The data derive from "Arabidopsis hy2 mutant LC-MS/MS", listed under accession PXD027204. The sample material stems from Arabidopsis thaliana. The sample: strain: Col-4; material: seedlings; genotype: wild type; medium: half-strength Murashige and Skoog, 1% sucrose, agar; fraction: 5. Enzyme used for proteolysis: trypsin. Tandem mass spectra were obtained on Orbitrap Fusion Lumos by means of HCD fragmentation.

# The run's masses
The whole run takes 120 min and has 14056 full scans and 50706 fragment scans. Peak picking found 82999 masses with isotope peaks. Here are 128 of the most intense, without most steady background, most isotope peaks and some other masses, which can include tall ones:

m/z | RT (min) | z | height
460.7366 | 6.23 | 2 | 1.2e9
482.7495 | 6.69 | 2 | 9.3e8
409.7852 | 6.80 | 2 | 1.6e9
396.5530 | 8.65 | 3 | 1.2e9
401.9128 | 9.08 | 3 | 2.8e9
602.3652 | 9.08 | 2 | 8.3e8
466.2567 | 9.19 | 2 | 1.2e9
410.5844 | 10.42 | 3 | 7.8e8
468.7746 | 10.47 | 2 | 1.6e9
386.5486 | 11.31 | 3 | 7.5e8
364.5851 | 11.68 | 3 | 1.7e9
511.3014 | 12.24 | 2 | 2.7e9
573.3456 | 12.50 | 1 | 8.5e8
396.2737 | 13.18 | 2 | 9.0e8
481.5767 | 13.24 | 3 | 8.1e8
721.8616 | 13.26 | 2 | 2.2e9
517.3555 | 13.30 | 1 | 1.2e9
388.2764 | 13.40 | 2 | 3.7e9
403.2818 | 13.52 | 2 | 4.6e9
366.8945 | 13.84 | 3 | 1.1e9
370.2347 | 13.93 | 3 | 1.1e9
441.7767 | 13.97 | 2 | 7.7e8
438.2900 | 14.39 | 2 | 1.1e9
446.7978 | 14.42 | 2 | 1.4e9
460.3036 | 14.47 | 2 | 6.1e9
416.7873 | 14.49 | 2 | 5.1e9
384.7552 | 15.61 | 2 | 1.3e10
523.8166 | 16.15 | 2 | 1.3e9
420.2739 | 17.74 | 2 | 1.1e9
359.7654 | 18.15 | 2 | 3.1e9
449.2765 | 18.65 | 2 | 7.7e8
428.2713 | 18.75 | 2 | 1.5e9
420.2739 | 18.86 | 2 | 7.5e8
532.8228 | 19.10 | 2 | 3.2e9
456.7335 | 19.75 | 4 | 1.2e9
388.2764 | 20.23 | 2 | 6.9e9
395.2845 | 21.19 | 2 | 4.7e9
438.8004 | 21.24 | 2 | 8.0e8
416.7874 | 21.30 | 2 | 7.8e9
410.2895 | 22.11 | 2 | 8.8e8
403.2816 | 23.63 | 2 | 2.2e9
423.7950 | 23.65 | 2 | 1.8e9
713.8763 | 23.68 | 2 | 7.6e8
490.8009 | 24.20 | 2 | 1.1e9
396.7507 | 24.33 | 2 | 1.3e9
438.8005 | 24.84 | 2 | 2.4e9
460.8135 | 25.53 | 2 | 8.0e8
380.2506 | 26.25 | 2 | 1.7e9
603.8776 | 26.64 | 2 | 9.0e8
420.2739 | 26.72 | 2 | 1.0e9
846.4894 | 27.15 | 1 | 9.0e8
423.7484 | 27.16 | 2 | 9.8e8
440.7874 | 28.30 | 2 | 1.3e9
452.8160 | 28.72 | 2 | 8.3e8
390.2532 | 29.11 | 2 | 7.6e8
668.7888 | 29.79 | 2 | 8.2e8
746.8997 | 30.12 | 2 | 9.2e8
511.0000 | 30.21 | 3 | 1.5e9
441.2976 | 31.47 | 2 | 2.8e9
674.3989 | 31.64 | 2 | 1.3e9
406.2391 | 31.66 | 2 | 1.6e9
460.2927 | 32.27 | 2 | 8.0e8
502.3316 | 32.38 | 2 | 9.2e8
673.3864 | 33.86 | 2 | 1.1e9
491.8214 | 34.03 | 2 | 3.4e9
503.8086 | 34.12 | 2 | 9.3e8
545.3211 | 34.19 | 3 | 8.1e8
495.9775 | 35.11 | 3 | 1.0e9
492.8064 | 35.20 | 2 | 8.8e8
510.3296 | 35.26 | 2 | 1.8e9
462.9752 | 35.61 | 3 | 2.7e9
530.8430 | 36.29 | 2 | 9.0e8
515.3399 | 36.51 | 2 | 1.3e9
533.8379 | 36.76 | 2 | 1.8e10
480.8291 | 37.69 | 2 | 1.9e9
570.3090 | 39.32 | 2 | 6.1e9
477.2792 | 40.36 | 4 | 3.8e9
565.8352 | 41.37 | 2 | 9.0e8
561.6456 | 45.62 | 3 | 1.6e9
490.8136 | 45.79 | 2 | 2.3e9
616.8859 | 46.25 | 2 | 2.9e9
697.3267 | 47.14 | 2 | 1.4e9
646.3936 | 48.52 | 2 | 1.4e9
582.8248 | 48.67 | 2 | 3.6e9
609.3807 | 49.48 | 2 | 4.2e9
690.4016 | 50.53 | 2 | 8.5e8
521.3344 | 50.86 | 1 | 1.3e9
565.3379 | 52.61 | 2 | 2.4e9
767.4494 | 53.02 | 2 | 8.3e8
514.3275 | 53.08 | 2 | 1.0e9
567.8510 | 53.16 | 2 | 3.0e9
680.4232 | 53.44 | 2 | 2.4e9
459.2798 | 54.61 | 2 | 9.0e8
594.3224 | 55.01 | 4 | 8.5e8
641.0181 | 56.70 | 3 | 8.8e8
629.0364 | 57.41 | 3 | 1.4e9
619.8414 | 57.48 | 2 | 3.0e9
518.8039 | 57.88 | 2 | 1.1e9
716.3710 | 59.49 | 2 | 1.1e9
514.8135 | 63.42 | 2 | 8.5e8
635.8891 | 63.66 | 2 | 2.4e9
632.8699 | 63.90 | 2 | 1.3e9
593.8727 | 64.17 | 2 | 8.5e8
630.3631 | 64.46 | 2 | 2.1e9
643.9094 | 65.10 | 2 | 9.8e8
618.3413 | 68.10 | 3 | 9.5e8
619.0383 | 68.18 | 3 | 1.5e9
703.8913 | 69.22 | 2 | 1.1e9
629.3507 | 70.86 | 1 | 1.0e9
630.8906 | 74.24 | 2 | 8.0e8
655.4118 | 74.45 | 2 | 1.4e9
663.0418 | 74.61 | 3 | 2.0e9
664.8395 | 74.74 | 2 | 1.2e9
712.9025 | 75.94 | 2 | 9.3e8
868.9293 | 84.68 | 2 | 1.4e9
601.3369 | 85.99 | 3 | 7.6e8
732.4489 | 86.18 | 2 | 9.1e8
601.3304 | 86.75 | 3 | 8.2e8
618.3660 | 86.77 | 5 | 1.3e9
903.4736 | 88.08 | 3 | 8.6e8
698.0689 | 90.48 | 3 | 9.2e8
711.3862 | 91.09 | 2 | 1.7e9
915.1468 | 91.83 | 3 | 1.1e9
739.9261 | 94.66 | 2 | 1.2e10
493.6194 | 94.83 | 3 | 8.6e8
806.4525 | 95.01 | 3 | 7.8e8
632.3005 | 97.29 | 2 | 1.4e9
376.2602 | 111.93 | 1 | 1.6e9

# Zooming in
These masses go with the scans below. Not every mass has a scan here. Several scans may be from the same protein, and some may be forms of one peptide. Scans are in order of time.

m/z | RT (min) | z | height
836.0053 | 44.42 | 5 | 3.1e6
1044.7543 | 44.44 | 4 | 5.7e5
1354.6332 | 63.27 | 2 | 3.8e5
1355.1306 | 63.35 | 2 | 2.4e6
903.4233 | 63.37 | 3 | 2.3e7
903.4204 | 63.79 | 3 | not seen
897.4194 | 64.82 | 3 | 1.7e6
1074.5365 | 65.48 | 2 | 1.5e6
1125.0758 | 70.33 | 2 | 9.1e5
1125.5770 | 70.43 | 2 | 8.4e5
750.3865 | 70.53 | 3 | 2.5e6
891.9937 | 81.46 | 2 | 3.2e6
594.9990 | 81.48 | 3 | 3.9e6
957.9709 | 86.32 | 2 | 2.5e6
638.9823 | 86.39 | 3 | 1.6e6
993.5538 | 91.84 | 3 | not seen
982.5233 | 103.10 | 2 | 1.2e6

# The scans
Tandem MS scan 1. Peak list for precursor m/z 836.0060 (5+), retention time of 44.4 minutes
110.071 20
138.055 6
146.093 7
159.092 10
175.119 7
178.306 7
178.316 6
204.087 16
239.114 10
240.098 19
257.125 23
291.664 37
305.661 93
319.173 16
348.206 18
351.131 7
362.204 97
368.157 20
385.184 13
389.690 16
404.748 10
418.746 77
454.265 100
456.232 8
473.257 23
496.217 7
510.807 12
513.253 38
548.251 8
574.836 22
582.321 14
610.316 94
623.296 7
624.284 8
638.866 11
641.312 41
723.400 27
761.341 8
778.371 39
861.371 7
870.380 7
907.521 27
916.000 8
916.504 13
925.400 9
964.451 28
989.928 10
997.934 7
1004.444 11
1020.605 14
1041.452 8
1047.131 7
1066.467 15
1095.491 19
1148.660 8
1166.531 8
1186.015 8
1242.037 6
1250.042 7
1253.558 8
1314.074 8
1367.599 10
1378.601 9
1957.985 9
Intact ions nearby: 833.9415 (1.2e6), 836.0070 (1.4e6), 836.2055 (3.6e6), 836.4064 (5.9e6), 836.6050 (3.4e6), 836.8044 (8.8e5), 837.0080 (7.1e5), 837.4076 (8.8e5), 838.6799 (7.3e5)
Labelled peaks: y1 +R = 175.119, y3 +GS = 319.173, y4 +H = 456.232, y5 +G = 513.253, y6 +Q = 641.312, y7 +H = 778.371, y7(2+) = 389.690, y8 +W = 964.451, y9 +M = 1095.491, y9(2+) = 548.251, y10 +A = 1166.531, y11 +S = 1253.558, y12 +N = 1367.599, y17(2+) = 997.934, y18(2+) +H = 1066.467, b2 +[+229.1629]-EN = 473.257, b3 +H = 610.316, b3(2+) = 305.661, b4 +L = 723.400, b4(2+) = 362.204, b5(2+) +L = 418.746, b6 +A = 907.521, b6(2+) = 454.265, b7 +L = 1020.605, b7(2+) = 510.807, b8 +Q = 1148.660, b8(2+) = 574.836, b9(2+) +Q = 638.866, y6-H2O = 623.296, y6-NH3 = 624.284, y7-NH3 = 761.341, y15-NH3(2+) = 861.371, y16-NH3(2+) = 925.400, y20-NH3(2+) = 1186.015, y21-NH3(2+) = 1250.042, y22-NH3(2+) = 1314.074, a3 = 582.321, internal-QQ = 257.125, internal-QQQ = 385.184, imm H = 110.071, imm W = 159.092
Top hit: [+229.1629]-ENHLLALQQQQQQQQHQQQNENSAMWHQGHGSR 99%
Protein: Uncharacterized protein F15D2.27 (F15D2.27, Q9C7R5)

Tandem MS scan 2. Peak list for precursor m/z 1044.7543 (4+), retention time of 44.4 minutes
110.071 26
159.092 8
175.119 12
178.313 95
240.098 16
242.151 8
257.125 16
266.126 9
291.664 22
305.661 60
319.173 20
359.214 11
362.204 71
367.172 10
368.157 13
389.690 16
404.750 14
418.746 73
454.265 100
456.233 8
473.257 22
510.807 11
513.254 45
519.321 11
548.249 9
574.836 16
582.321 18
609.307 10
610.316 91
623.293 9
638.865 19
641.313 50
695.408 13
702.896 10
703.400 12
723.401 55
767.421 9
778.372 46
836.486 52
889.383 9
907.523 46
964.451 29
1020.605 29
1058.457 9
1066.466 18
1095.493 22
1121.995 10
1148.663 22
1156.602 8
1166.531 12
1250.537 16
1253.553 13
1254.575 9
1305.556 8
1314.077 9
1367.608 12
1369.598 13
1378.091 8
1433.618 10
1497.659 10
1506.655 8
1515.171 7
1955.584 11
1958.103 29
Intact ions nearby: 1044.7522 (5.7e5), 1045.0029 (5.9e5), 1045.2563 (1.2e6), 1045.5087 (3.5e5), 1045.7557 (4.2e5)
Same neutral mass as scan 1, at another charge and at about the same time. Recurring here: that scan's y7(2+), y8, y9, y9(2+), y10, y11, y12 and y18(2+).
Labelled peaks: y1 +R = 175.119, y3 +GS = 319.173, y4 +H = 456.233, y5 +G = 513.254, y6 +Q = 641.313, y7 +H = 778.372, y7(2+) = 389.690, y8 +W = 964.451, y9 +M = 1095.493, y9(2+) = 548.249, y10 +A = 1166.531, y11 +S = 1253.553, y12 +N = 1367.608, y18(2+) = 1066.466, b1 +[+229.1629]-E = 359.214, b2 +N = 473.257, b3 +H = 610.316, b3(2+) = 305.661, b4 +L = 723.401, b4(2+) = 362.204, b5 +L = 836.486, b5(2+) = 418.746, b6 +A = 907.523, b6(2+) = 454.265, b7 +L = 1020.605, b7(2+) = 510.807, b8 +Q = 1148.663, b8(2+) = 574.836, b9(2+) +Q = 638.865, b10(2+) +Q = 702.896, y22-NH3(2+) = 1314.077, y23-NH3(2+) = 1378.091, a3 = 582.321, a4 = 695.408, internal-LQ = 242.151, internal-QQ = 257.125, internal-QH = 266.126, imm H = 110.071, imm W = 159.092, b10(2+)+i = 703.400
Top hit: [+229.1629]-ENHLLALQQQQQQQQHQQQNENSAMWHQGHGSR 99%
Protein: Uncharacterized protein F15D2.27 (F15D2.27, Q9C7R5)

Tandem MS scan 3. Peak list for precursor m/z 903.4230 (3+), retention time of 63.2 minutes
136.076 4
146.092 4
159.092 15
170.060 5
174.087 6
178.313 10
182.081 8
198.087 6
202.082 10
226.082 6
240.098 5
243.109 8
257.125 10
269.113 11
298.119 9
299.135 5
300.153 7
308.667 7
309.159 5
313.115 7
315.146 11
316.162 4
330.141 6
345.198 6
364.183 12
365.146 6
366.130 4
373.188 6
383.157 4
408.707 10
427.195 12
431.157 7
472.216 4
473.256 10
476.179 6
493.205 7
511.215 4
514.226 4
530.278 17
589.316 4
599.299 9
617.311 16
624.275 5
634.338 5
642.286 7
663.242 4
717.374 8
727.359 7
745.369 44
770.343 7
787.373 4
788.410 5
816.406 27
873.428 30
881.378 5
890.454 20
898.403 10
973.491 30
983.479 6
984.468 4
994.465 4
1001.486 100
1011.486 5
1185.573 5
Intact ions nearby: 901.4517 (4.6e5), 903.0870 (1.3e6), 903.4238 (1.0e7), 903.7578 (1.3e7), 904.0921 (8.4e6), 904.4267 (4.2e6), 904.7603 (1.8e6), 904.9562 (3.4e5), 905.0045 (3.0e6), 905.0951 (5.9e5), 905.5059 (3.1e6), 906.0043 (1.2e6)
Labelled peaks: y1 +Y = 182.081, y2 +S = 269.113, y3 +N = 383.157, y4 +Q = 511.215, b1 +[+229.1629]-D = 345.198, b3 +GA = 473.256, b4 +G = 530.278, b5 +S = 617.311, b6 +Q = 745.369, b7 +A = 816.406, b8 +G = 873.428, b9 +Q = 1001.486, b11 +PS = 1185.573, y3-H2O = 365.146, y3-NH3 = 366.130, y4-H2O = 493.205, b5-H2O = 599.299, b6-H2O = 727.359, b9-H2O = 983.479, b9-NH3 = 984.468, a5 = 589.316, a6 = 717.374, a7 = 788.410, a9 = 973.491, internal-SN-CO = 174.087, internal-SN = 202.082, internal-NQ = 243.109, internal-QQ = 257.125, internal-PSN = 299.135, internal-WQ = 315.146, internal-SNQ = 330.141, internal-QPSN = 427.195, internal-QSQQ = 472.216, internal-PSNQS = 514.226, internal-PSNQSQ = 642.286, imm Y = 136.076, imm W = 159.092
Top hit: [+229.1629]-DGAGSQAGQPSNQSQQQLWQNSY 99%
Protein: Uncharacterized protein F15D2.27 (F15D2.27, Q9C7R5)

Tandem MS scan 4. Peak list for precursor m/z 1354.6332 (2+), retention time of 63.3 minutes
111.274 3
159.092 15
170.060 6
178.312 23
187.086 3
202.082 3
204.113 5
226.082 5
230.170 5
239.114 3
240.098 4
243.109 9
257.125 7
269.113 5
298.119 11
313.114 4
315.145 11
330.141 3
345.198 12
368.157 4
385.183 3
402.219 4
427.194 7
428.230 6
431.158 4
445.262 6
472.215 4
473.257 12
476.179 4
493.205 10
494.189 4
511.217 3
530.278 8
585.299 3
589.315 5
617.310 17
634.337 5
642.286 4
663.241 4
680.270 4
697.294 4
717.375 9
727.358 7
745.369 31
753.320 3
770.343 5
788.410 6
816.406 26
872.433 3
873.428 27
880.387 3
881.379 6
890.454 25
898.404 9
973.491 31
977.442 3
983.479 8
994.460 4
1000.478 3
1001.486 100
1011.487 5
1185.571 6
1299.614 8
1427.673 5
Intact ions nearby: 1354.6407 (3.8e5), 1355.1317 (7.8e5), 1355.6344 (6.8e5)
Same neutral mass as scan 3, at another charge and at about the same time. Shared peaks include scan 3's b5, b6, b7, b8, b9, b11, y2 and y4.
Labelled peaks: y2 +SY = 269.113, y4 +QN = 511.217, y5 +W = 697.294, b1 +[+229.1629]-D = 345.198, b2 +G = 402.219, b3 +A = 473.257, b4 +G = 530.278, b5 +S = 617.310, b6 +Q = 745.369, b7 +A = 816.406, b8 +G = 873.428, b9 +Q = 1001.486, b11 +PS = 1185.571, b12 +N = 1299.614, b13 +Q = 1427.673, y4-H2O = 493.205, y4-NH3 = 494.189, y5-NH3 = 680.270, b6-H2O = 727.358, b9-H2O = 983.479, a3 = 445.262, a5 = 589.315, a6 = 717.375, a7 = 788.410, a9 = 973.491, internal-SN = 202.082, internal-NQ = 243.109, internal-QQ = 257.125, internal-WQ = 315.145, internal-SNQ = 330.141, internal-QQQ = 385.183, internal-QPSN = 427.194, internal-QLW = 428.230, internal-QSQQ = 472.215, internal-PSNQSQ = 642.286, imm W = 159.092, cleaved tag = 230.170
Top hit: [+229.1629]-DGAGSQAGQPSNQSQQQLWQNSY 99%
Protein: Uncharacterized protein F15D2.27 (F15D2.27, Q9C7R5)

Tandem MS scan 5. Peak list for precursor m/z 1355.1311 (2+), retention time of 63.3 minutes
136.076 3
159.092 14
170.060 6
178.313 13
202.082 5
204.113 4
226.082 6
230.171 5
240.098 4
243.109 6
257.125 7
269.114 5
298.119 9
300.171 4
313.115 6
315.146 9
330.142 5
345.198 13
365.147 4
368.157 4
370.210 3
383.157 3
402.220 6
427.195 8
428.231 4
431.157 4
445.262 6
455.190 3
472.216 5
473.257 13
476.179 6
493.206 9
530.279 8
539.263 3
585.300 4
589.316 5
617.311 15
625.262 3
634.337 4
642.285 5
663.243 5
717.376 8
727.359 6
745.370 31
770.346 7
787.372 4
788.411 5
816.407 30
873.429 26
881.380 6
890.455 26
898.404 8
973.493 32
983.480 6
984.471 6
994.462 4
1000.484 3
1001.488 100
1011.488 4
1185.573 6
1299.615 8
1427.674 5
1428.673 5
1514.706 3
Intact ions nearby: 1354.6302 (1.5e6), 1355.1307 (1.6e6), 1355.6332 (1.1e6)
Labelled peaks: y2 +SY = 269.114, y3 +N = 383.157, b1 +[+229.1629]-D = 345.198, b2 +G = 402.220, b3 +A = 473.257, b4 +G = 530.279, b5 +S = 617.311, b6 +Q = 745.370, b7 +A = 816.407, b8 +G = 873.429, b9 +Q = 1001.488, b11 +PS = 1185.573, b12 +N = 1299.615, b13 +Q = 1427.674, b14 +S = 1514.706, y3-H2O = 365.147, y4-H2O = 493.206, b6-H2O = 727.359, b9-H2O = 983.480, a3 = 445.262, a5 = 589.316, a6 = 717.376, a7 = 788.411, a9 = 973.493, internal-SN = 202.082, internal-NQ = 243.109, internal-QQ = 257.125, internal-LW = 300.171, internal-WQ = 315.146, internal-SNQ = 330.142, internal-QQL = 370.210, internal-QPSN = 427.195, internal-QLW = 428.231, internal-QSQQ = 472.216, internal-PSNQSQ = 642.285, imm Y = 136.076, imm W = 159.092, cleaved tag = 230.171, b13+i = 1428.673
Top hit: [+229.1629]-DGAGSQAGQPSNQSQQQLWQNSY at M+1 98%
Protein: Uncharacterized protein F15D2.27 (F15D2.27, Q9C7R5)

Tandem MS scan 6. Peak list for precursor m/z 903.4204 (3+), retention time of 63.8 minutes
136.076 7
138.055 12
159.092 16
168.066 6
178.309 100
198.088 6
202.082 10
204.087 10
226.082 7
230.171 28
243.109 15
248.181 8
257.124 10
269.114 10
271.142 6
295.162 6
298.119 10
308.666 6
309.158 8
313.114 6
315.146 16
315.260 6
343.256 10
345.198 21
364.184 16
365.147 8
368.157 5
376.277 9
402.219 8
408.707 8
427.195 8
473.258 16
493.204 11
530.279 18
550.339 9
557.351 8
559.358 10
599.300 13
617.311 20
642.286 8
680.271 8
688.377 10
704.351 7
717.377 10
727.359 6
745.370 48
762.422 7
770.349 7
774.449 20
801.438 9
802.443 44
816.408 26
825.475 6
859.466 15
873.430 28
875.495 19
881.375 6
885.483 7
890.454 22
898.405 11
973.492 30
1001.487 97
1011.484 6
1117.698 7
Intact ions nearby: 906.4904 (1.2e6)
The same precursor as scan 3. Recurring here: that scan's b3, b4, b5, b6, b7, b8, b9 and y2.
Labelled peaks: y2 +SY = 269.114, b1 +[+229.1629]-D = 345.198, b2 +G = 402.219, b3 +A = 473.258, b4 +G = 530.279, b5 +S = 617.311, b6 +Q = 745.370, b7 +A = 816.408, b8 +G = 873.430, b9 +Q = 1001.487, y3-H2O = 365.147, y4-H2O = 493.204, y5-NH3 = 680.271, b5-H2O = 599.300, b6-H2O = 727.359, a6 = 717.377, a9 = 973.492, internal-QAG = 257.124, internal-QPSN = 427.195, internal-PSNQSQ = 642.286, imm Y = 136.076, imm W = 159.092, cleaved tag = 230.171
Top hit: [+229.1629]-DGAGSQAGQPSNQSQQQLWQNSY 90%
Protein: Uncharacterized protein F15D2.27 (F15D2.27, Q9C7R5)

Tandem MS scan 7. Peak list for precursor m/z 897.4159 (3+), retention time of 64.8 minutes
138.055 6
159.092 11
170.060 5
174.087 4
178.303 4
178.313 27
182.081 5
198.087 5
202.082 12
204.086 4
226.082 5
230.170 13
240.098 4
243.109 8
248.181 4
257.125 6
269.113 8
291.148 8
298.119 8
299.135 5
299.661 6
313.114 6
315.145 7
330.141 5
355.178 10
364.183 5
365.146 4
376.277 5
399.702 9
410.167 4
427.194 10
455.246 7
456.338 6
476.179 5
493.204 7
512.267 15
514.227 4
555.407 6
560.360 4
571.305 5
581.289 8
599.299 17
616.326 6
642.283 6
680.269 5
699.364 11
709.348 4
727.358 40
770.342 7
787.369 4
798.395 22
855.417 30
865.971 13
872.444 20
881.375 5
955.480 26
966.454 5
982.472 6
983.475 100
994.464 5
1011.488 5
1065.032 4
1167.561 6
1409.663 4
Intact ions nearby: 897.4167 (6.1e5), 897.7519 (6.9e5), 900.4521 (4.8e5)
Against scan 6, this peptide measures about 18.01 Da lighter. Shared peaks include that scan's y2. Shifted by that mass: scan 6's b3 to 455.246, b4 to 512.267, b5 to 599.299, b6 to 727.358, b7 to 798.395.
Labelled peaks: y1 +Y = 182.081, y2 +S = 269.113, b3 +[+229.1629]-D[-18.0106]GA = 455.246, b4 +G = 512.267, b5 +S = 599.299, b6 +Q = 727.358, b7 +A = 798.395, b8 +G = 855.417, b9 +Q = 983.475, b11 +PS = 1167.561, b13 +NQ = 1409.663, y3-H2O = 365.146, y4-H2O = 493.204, y5-NH3 = 680.269, b5-H2O = 581.289, b6-H2O = 709.348, b9-NH3 = 966.454, a5 = 571.305, a6 = 699.364, a9 = 955.480, internal-SN-CO = 174.087, internal-SN = 202.082, internal-NQ = 243.109, internal-QQ = 257.125, internal-PSN = 299.135, internal-WQ = 315.145, internal-SNQ = 330.141, internal-QPSN = 427.194, internal-PSNQS = 514.227, internal-PSNQSQ = 642.283, imm W = 159.092, cleaved tag = 230.170
Top hit: [+229.1629]-D[-18.0106]GAGSQAGQPSNQSQQQLWQNSY 85%; alternatively another sequence or form 15%
Protein: Uncharacterized protein F15D2.27 (F15D2.27, Q9C7R5)

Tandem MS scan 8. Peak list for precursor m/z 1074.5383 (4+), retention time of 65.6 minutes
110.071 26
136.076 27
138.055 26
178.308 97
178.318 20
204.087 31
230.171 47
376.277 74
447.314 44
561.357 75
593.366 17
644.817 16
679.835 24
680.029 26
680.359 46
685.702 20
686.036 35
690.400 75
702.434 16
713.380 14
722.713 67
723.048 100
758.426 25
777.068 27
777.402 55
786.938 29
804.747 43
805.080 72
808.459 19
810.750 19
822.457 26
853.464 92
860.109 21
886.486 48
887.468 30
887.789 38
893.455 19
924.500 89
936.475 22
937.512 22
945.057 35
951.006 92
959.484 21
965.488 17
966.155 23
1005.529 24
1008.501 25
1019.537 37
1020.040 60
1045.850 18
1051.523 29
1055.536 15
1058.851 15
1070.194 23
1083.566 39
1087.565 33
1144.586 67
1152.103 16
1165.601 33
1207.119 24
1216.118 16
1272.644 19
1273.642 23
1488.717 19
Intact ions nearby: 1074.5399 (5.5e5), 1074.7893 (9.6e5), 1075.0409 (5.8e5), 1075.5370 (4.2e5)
Labelled peaks: y1 +K[+229.1629] = 376.277, y2 +A = 447.314, y3 +N = 561.357, y4 +E = 690.400, y5 +Y = 853.464, y6 +A = 924.500, y7 +Y = 1087.565, y8 +G = 1144.586, y9 +Q = 1272.644, y11 +SE = 1488.717, b6(2+) = 593.366, b9(2+) +NSE = 758.426, b10(2+) +G = 786.938, b11(2+) +A = 822.457, b12(2+) +Q = 886.486, b13(2+) +E = 951.006, b14(2+) +H = 1019.537, b14(3+) = 680.029, b15(2+) +Q = 1083.566, b15(3+) = 722.713, b16(3+) +Y = 777.068, b17(3+) +T = 810.750, b19(3+) +FT = 893.455, b17-NH3(2+) = 1207.119, imm H = 110.071, imm Y = 136.076, cleaved tag = 230.171, b14(3+)+i = 680.359, b15(3+)+i = 723.048, b16(3+)+i = 777.402, b14(2+)+i = 1020.040, y9+i = 1273.642
Top hit: [+229.1629]-EVLK[+229.1629]QENSEGAQEHQYTFTQSEQGYAYENAK[+229.1629] at M+1 98%
Protein: Uncharacterized protein F15D2.27 (F15D2.27, Q9C7R5)

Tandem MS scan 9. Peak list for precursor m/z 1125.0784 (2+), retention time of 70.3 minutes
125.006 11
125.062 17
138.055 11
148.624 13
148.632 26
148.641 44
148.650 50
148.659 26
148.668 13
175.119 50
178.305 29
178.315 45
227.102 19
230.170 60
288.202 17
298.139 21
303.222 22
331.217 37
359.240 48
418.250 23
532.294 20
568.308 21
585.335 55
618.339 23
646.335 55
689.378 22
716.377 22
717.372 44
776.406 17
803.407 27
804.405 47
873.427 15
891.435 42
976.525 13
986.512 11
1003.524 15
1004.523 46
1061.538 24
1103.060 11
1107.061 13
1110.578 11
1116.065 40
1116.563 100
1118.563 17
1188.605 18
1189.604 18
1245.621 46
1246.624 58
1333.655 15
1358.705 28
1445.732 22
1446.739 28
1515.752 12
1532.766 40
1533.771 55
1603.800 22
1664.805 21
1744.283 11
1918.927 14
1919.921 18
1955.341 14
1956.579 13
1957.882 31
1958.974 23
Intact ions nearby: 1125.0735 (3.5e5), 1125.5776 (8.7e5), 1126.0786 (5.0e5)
Labelled peaks: y1 +R = 175.119, y2 +L = 288.202, y3 +A = 359.240, y5 +PE = 585.335, y6 +M = 716.377, y7 +S = 803.407, y9 +SI = 1003.524, y11 +GQ = 1188.605, y12 +G = 1245.621, y13 +L = 1358.705, y14 +S = 1445.732, y15 +S = 1532.766, y16 +A = 1603.800, y19 +SNN = 1918.927, b1 +[+229.1629]-T = 331.217, b2 +S = 418.250, b3 +N = 532.294, b4 +N = 646.335, b5 +A = 717.372, b6 +S = 804.405, b7 +S = 891.435, b8 +L = 1004.523, b9 +G = 1061.538, b10 +G = 1118.563, b11 +Q = 1246.624, b12 +S = 1333.655, b13 +I = 1446.739, b14 +S = 1533.771, b15 +M = 1664.805, y5-NH3 = 568.308, b7-H2O = 873.427, b8-H2O = 986.512, b14-H2O = 1515.752, a1 = 303.222, a4 = 618.339, a5 = 689.378, a6 = 776.406, a8 = 976.525, precursor-H2O(2+) = 1116.065, precursor-NH3(2+) = 1116.563, internal-PE = 227.102, internal-PEA = 298.139, cleaved tag = 230.170, y11+i = 1189.604, y19+i = 1919.921
Top hit: [+229.1629]-TSNNASSLGGQSISMPEALR 99%
Protein: Uncharacterized protein F15D2.27 (F15D2.27, Q9C7R5)

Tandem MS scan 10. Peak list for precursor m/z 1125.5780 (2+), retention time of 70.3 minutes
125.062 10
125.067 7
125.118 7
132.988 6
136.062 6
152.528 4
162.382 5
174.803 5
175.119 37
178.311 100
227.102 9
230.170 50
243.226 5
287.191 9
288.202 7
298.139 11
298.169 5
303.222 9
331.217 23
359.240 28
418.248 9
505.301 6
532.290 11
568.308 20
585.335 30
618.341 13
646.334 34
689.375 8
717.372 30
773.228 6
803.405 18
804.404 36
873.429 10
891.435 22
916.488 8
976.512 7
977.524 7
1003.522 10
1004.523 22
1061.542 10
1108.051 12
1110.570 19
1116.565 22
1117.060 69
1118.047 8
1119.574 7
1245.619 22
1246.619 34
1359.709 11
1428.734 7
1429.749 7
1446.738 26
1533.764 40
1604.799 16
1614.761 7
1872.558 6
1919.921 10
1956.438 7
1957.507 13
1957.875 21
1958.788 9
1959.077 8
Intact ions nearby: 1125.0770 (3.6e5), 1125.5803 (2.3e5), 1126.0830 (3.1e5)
Labelled peaks: y1 +R = 175.119, y2 +L = 288.202, y3 +A = 359.240, y5 +PE = 585.335, y7 +SM = 803.405, y8 +I = 916.488, y9 +S = 1003.522, y12 +GGQ = 1245.619, b1 +[+229.1629]-T = 331.217, b2 +S = 418.248, b3 +N = 532.290, b4 +N = 646.334, b5 +A = 717.372, b6 +S = 804.404, b7 +S = 891.435, b8 +L = 1004.523, b9 +G = 1061.542, b11 +GQ = 1246.619, b13 +SI = 1446.738, b14 +S = 1533.764, y5-NH3 = 568.308, b7-H2O = 873.429, b13-H2O = 1428.734, a1 = 303.222, a4 = 618.341, a5 = 689.375, precursor-NH3(2+) = 1116.565, internal-PE = 227.102, internal-PEA = 298.139, cleaved tag = 230.170, precursor-NH3(2+)+i = 1117.060, b13-H2O+i = 1429.749
Top hit: [+229.1629]-TSNNASSLGGQSISMPEALR at M+1 99%
Protein: Uncharacterized protein F15D2.27 (F15D2.27, Q9C7R5)

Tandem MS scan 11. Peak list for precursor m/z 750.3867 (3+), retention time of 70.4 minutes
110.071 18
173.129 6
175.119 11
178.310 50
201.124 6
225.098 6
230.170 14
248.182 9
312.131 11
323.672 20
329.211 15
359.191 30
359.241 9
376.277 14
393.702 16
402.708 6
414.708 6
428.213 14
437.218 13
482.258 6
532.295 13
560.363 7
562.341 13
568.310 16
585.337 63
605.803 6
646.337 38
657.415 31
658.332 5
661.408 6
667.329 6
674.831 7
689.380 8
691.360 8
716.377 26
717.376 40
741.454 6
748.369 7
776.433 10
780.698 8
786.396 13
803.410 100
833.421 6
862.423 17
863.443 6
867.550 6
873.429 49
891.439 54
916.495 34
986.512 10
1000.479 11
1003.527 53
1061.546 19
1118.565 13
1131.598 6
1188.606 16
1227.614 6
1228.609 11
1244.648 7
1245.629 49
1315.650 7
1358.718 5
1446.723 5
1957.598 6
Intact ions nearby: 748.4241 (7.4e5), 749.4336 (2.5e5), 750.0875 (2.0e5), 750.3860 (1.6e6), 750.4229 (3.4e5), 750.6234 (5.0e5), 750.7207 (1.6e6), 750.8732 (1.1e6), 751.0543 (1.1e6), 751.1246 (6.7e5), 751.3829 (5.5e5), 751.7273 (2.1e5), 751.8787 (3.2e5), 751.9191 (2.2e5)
Same neutral mass as scan 9, at another charge and at about the same time. Recurring here: that scan's y3, y5, y6, y7, y9, y11, y12 and y13.
Labelled peaks: y1 +R = 175.119, y3 +AL = 359.241, y5 +PE = 585.337, y6 +M = 716.377, y7 +S = 803.410, y8 +I = 916.495, y9 +S = 1003.527, y11 +GQ = 1188.606, y12 +G = 1245.629, y13 +L = 1358.718, b3 +[+229.1629]-TSN = 532.295, b4 +N = 646.337, b5 +A = 717.376, b7 +SS = 891.439, b9 +LG = 1061.546, b10 +G = 1118.565, y5-NH3 = 568.310, y12-H2O = 1227.614, b6-H2O = 786.396, b7-H2O = 873.429, b8-H2O = 986.512, b11-H2O = 1228.609, b12-H2O = 1315.650, a5 = 689.380, a7 = 863.443, internal-SL-CO = 173.129, internal-SL = 201.124, internal-ASSL = 359.191, cleaved tag = 230.170
Top hit: [+229.1629]-TSNNASSLGGQSISMPEALR 99%
Protein: Uncharacterized protein F15D2.27 (F15D2.27, Q9C7R5)

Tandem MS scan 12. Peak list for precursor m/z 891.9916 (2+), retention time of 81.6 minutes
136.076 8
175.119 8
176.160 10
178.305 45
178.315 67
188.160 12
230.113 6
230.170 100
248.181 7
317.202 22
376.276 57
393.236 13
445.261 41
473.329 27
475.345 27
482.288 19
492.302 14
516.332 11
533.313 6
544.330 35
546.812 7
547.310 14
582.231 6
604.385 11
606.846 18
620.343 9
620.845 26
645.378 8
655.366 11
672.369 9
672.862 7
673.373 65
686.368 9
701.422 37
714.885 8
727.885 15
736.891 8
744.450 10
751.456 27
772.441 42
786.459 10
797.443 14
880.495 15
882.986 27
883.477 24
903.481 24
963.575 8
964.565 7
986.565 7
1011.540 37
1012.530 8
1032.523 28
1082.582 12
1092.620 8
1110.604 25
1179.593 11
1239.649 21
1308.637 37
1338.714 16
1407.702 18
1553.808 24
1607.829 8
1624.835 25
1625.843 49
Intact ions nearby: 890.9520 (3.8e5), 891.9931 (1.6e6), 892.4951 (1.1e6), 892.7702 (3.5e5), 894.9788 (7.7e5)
Labelled peaks: y1 +K[+229.1629] = 376.276, y2 +V = 475.345, y3 +E = 604.385, y4 +F = 751.456, y5 +E = 880.495, y6 +M = 1011.540, y7 +V = 1110.604, y8 +E = 1239.649, y9 +V = 1338.714, b1 +[+229.1629]-S = 317.202, b2 +Q = 445.261, b3 +V = 544.330, b4 +E = 673.373, b5 +V = 772.441, b6 +M = 903.481, b7 +E = 1032.523, b8 +F = 1179.593, b9 +E = 1308.637, b10 +V = 1407.702, b4-H2O = 655.366, a3 = 516.332, a4 = 645.378, a5 = 744.450, precursor-H2O(2+) = 882.986, precursor-NH3(2+) = 883.477, cleaved tag = 230.170
Top hit: [+229.1629]-SQVEVMEFEVK[+229.1629] 99%
Protein: Transmembrane emp24 domain-containing protein p24delta10 (At1g69460, Q8VY92)

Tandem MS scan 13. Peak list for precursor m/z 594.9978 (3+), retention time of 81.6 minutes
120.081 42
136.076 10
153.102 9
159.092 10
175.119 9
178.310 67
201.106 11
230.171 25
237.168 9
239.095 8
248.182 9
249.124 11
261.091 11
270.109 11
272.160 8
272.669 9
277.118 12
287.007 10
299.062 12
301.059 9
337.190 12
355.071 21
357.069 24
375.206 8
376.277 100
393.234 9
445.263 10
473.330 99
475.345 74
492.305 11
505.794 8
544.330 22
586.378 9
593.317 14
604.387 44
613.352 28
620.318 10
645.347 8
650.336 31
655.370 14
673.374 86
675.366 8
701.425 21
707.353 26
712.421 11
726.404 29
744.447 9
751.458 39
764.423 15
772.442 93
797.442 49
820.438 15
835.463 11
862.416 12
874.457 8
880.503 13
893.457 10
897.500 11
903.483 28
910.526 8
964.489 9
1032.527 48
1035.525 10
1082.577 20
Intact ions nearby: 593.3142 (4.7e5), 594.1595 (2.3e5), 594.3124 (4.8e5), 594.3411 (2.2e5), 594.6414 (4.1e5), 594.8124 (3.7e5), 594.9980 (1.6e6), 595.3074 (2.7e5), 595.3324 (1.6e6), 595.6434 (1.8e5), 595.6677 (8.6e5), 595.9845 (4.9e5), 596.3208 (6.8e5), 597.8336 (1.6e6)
Same neutral mass as scan 12, in a different charge state and at about the same time. Recurring here: scan 12's b5, b6, b7, y1, y2, y3, y4 and y5.
Labelled peaks: y1 +K[+229.1629] = 376.277, y2 +V = 475.345, y3 +E = 604.387, y4 +F = 751.458, y5 +E = 880.503, b2 +[+229.1629]-SQ = 445.263, b3 +V = 544.330, b4 +E = 673.374, b5 +V = 772.442, b6 +M = 903.483, b7 +E = 1032.527, y3-H2O = 586.378, a5 = 744.447, internal-EF-CO = 249.124, internal-ME = 261.091, internal-EF = 277.118, imm F = 120.081, cleaved tag = 230.171
Top hit: [+229.1629]-SQVEVMEFEVK[+229.1629] 99%
Protein: Transmembrane emp24 domain-containing protein p24delta10 (At1g69460, Q8VY92)

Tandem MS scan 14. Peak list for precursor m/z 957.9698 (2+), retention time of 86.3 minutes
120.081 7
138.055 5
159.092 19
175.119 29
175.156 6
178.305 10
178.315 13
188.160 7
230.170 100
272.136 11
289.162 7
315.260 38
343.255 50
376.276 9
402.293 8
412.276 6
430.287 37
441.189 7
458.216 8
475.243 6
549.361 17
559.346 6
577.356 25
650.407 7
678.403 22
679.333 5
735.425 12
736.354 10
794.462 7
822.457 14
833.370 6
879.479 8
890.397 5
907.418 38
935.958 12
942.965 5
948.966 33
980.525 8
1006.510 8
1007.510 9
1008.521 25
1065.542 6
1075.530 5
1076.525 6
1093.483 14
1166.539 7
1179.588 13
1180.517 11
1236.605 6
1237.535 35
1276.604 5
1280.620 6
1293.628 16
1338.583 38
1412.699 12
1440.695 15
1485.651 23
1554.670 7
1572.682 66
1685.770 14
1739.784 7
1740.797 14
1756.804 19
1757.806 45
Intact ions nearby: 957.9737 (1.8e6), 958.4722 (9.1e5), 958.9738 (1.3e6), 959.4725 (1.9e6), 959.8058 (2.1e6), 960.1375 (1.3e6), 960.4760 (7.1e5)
Labelled peaks: y1 +R = 175.119, y2 +N = 289.162, y3 +W = 475.243, y5 +GF = 679.333, y6 +G = 736.354, y8 +GN = 907.418, y10 +GE = 1093.483, y11 +S = 1180.517, y12 +G = 1237.535, y13 +T = 1338.583, y14 +F = 1485.651, y15 +S = 1572.682, b1 +[+229.1629]-L = 343.255, b2 +S = 430.287, b3 +F = 577.356, b4 +T = 678.403, b5 +G = 735.425, b6 +S = 822.457, b7 +G = 879.479, b8 +E = 1008.521, b9 +G = 1065.542, b10 +N = 1179.588, b11 +G = 1236.605, b12 +G = 1293.628, b13 +F = 1440.695, y2-NH3 = 272.136, y3-NH3 = 458.216, y7-NH3 = 833.370, y8-NH3 = 890.397, y15-H2O = 1554.670, b2-H2O = 412.276, b3-H2O = 559.346, b12-NH3 = 1276.604, a1 = 315.260, a2 = 402.293, a3 = 549.361, a4 = 650.407, a6 = 794.462, a8 = 980.525, a13 = 1412.699, precursor-H2O(2+) = 948.966, imm F = 120.081, imm W = 159.092, cleaved tag = 230.170
Top hit: [+229.1629]-LSFTGSGEGNGGFWNR 99%
Protein: Thioredoxin reductase 2 (NTR2, Q39242)

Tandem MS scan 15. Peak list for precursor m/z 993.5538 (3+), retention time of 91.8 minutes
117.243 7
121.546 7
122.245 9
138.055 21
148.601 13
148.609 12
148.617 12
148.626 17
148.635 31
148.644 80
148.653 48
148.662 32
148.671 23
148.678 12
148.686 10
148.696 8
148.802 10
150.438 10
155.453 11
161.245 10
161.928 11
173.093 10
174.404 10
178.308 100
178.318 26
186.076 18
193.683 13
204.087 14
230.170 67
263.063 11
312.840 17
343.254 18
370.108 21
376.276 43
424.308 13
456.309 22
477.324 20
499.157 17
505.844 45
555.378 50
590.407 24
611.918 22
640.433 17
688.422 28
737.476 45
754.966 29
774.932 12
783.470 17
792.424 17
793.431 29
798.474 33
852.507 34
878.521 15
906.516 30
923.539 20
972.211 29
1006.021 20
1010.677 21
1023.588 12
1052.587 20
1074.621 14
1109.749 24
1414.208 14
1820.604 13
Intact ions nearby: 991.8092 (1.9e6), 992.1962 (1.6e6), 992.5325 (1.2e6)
Labelled peaks: y1 +K[+229.1629] = 376.276, y2 +T = 477.324, y3 +L = 590.407, y4 +F = 737.476, y5 +N[+0.9840] = 852.507, y6 +A = 923.539, y7 +E = 1052.587, b4(2+) = 456.309, b5 +V = 1010.677, b5(2+) = 505.844, b6 +V = 1109.749, b6(2+) = 555.378, b7(2+) +I = 611.918, b8(2+) +G = 640.433, b11(2+) +GGD = 754.966, b12(2+) +S = 798.474, y6-NH3 = 906.516, cleaved tag = 230.170
Top hit: [+229.1629]-NK[+229.1629]PLVVIGGGDSAMEEAN[+0.9840]FLTK[+229.1629] 99%
Protein: Thioredoxin reductase 2 (NTR2, Q39242)

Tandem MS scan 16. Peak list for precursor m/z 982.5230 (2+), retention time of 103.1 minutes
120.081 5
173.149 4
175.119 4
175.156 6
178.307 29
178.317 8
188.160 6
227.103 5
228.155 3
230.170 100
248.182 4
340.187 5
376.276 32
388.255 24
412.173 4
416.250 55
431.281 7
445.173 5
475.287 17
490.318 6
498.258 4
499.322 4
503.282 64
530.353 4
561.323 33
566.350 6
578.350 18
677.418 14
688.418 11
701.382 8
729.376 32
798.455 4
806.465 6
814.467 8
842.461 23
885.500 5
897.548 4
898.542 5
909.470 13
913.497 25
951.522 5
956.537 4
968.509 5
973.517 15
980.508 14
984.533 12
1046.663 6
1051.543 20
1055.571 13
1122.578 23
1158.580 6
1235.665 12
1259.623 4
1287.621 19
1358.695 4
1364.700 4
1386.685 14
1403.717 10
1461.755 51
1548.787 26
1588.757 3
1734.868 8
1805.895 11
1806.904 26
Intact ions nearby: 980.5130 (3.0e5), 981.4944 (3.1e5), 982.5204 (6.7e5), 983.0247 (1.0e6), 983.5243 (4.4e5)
Labelled peaks: no ion series assigned
Top hit: unidentified

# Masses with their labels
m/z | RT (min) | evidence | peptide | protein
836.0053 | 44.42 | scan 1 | [+229.1629]-ENHLLALQQQQQQQQHQQQNENSAMWHQGHGSR | F15D2.27
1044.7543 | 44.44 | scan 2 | [+229.1629]-ENHLLALQQQQQQQQHQQQNENSAMWHQGHGSR | F15D2.27
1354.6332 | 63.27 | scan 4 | [+229.1629]-DGAGSQAGQPSNQSQQQLWQNSY | F15D2.27
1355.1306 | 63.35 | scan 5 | [+229.1629]-DGAGSQAGQPSNQSQQQLWQNSY at M+1 | F15D2.27
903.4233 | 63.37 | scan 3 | [+229.1629]-DGAGSQAGQPSNQSQQQLWQNSY | F15D2.27
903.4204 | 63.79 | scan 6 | [+229.1629]-DGAGSQAGQPSNQSQQQLWQNSY | F15D2.27
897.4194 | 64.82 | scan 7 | [+229.1629]-D[-18.0106]GAGSQAGQPSNQSQQQLWQNSY | F15D2.27
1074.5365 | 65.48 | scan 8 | [+229.1629]-EVLK[+229.1629]QENSEGAQEHQYTFTQSEQGYAYENAK[+229.1629] at M+1 | F15D2.27
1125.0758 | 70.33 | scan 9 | [+229.1629]-TSNNASSLGGQSISMPEALR | F15D2.27
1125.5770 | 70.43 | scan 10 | [+229.1629]-TSNNASSLGGQSISMPEALR at M+1 | F15D2.27
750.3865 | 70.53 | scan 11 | [+229.1629]-TSNNASSLGGQSISMPEALR | F15D2.27
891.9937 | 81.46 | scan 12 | [+229.1629]-SQVEVMEFEVK[+229.1629] | At1g69460
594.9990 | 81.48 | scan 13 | [+229.1629]-SQVEVMEFEVK[+229.1629] | At1g69460
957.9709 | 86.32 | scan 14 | [+229.1629]-LSFTGSGEGNGGFWNR | NTR2
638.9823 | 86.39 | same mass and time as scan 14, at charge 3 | [+229.1629]-LSFTGSGEGNGGFWNR | NTR2
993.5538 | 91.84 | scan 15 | [+229.1629]-NK[+229.1629]PLVVIGGGDSAMEEAN[+0.9840]FLTK[+229.1629] | NTR2
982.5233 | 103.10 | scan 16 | not assigned | -

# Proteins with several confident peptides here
- Scans 1, 2, 3, 4, 5, 6, 7, 8, 9, 10 and 11: 4 peptides of Uncharacterized protein F15D2.27 (F15D2.27, Q9C7R5). These scans cover residues 473-503, 570-589, 732-764 and 836-858 of its 858 residues.
- Scans 14 and 15: 2 peptides of Thioredoxin reductase 2 (NTR2, Q39242). These scans cover residues 177-192 and 209-230 of its 383 residues.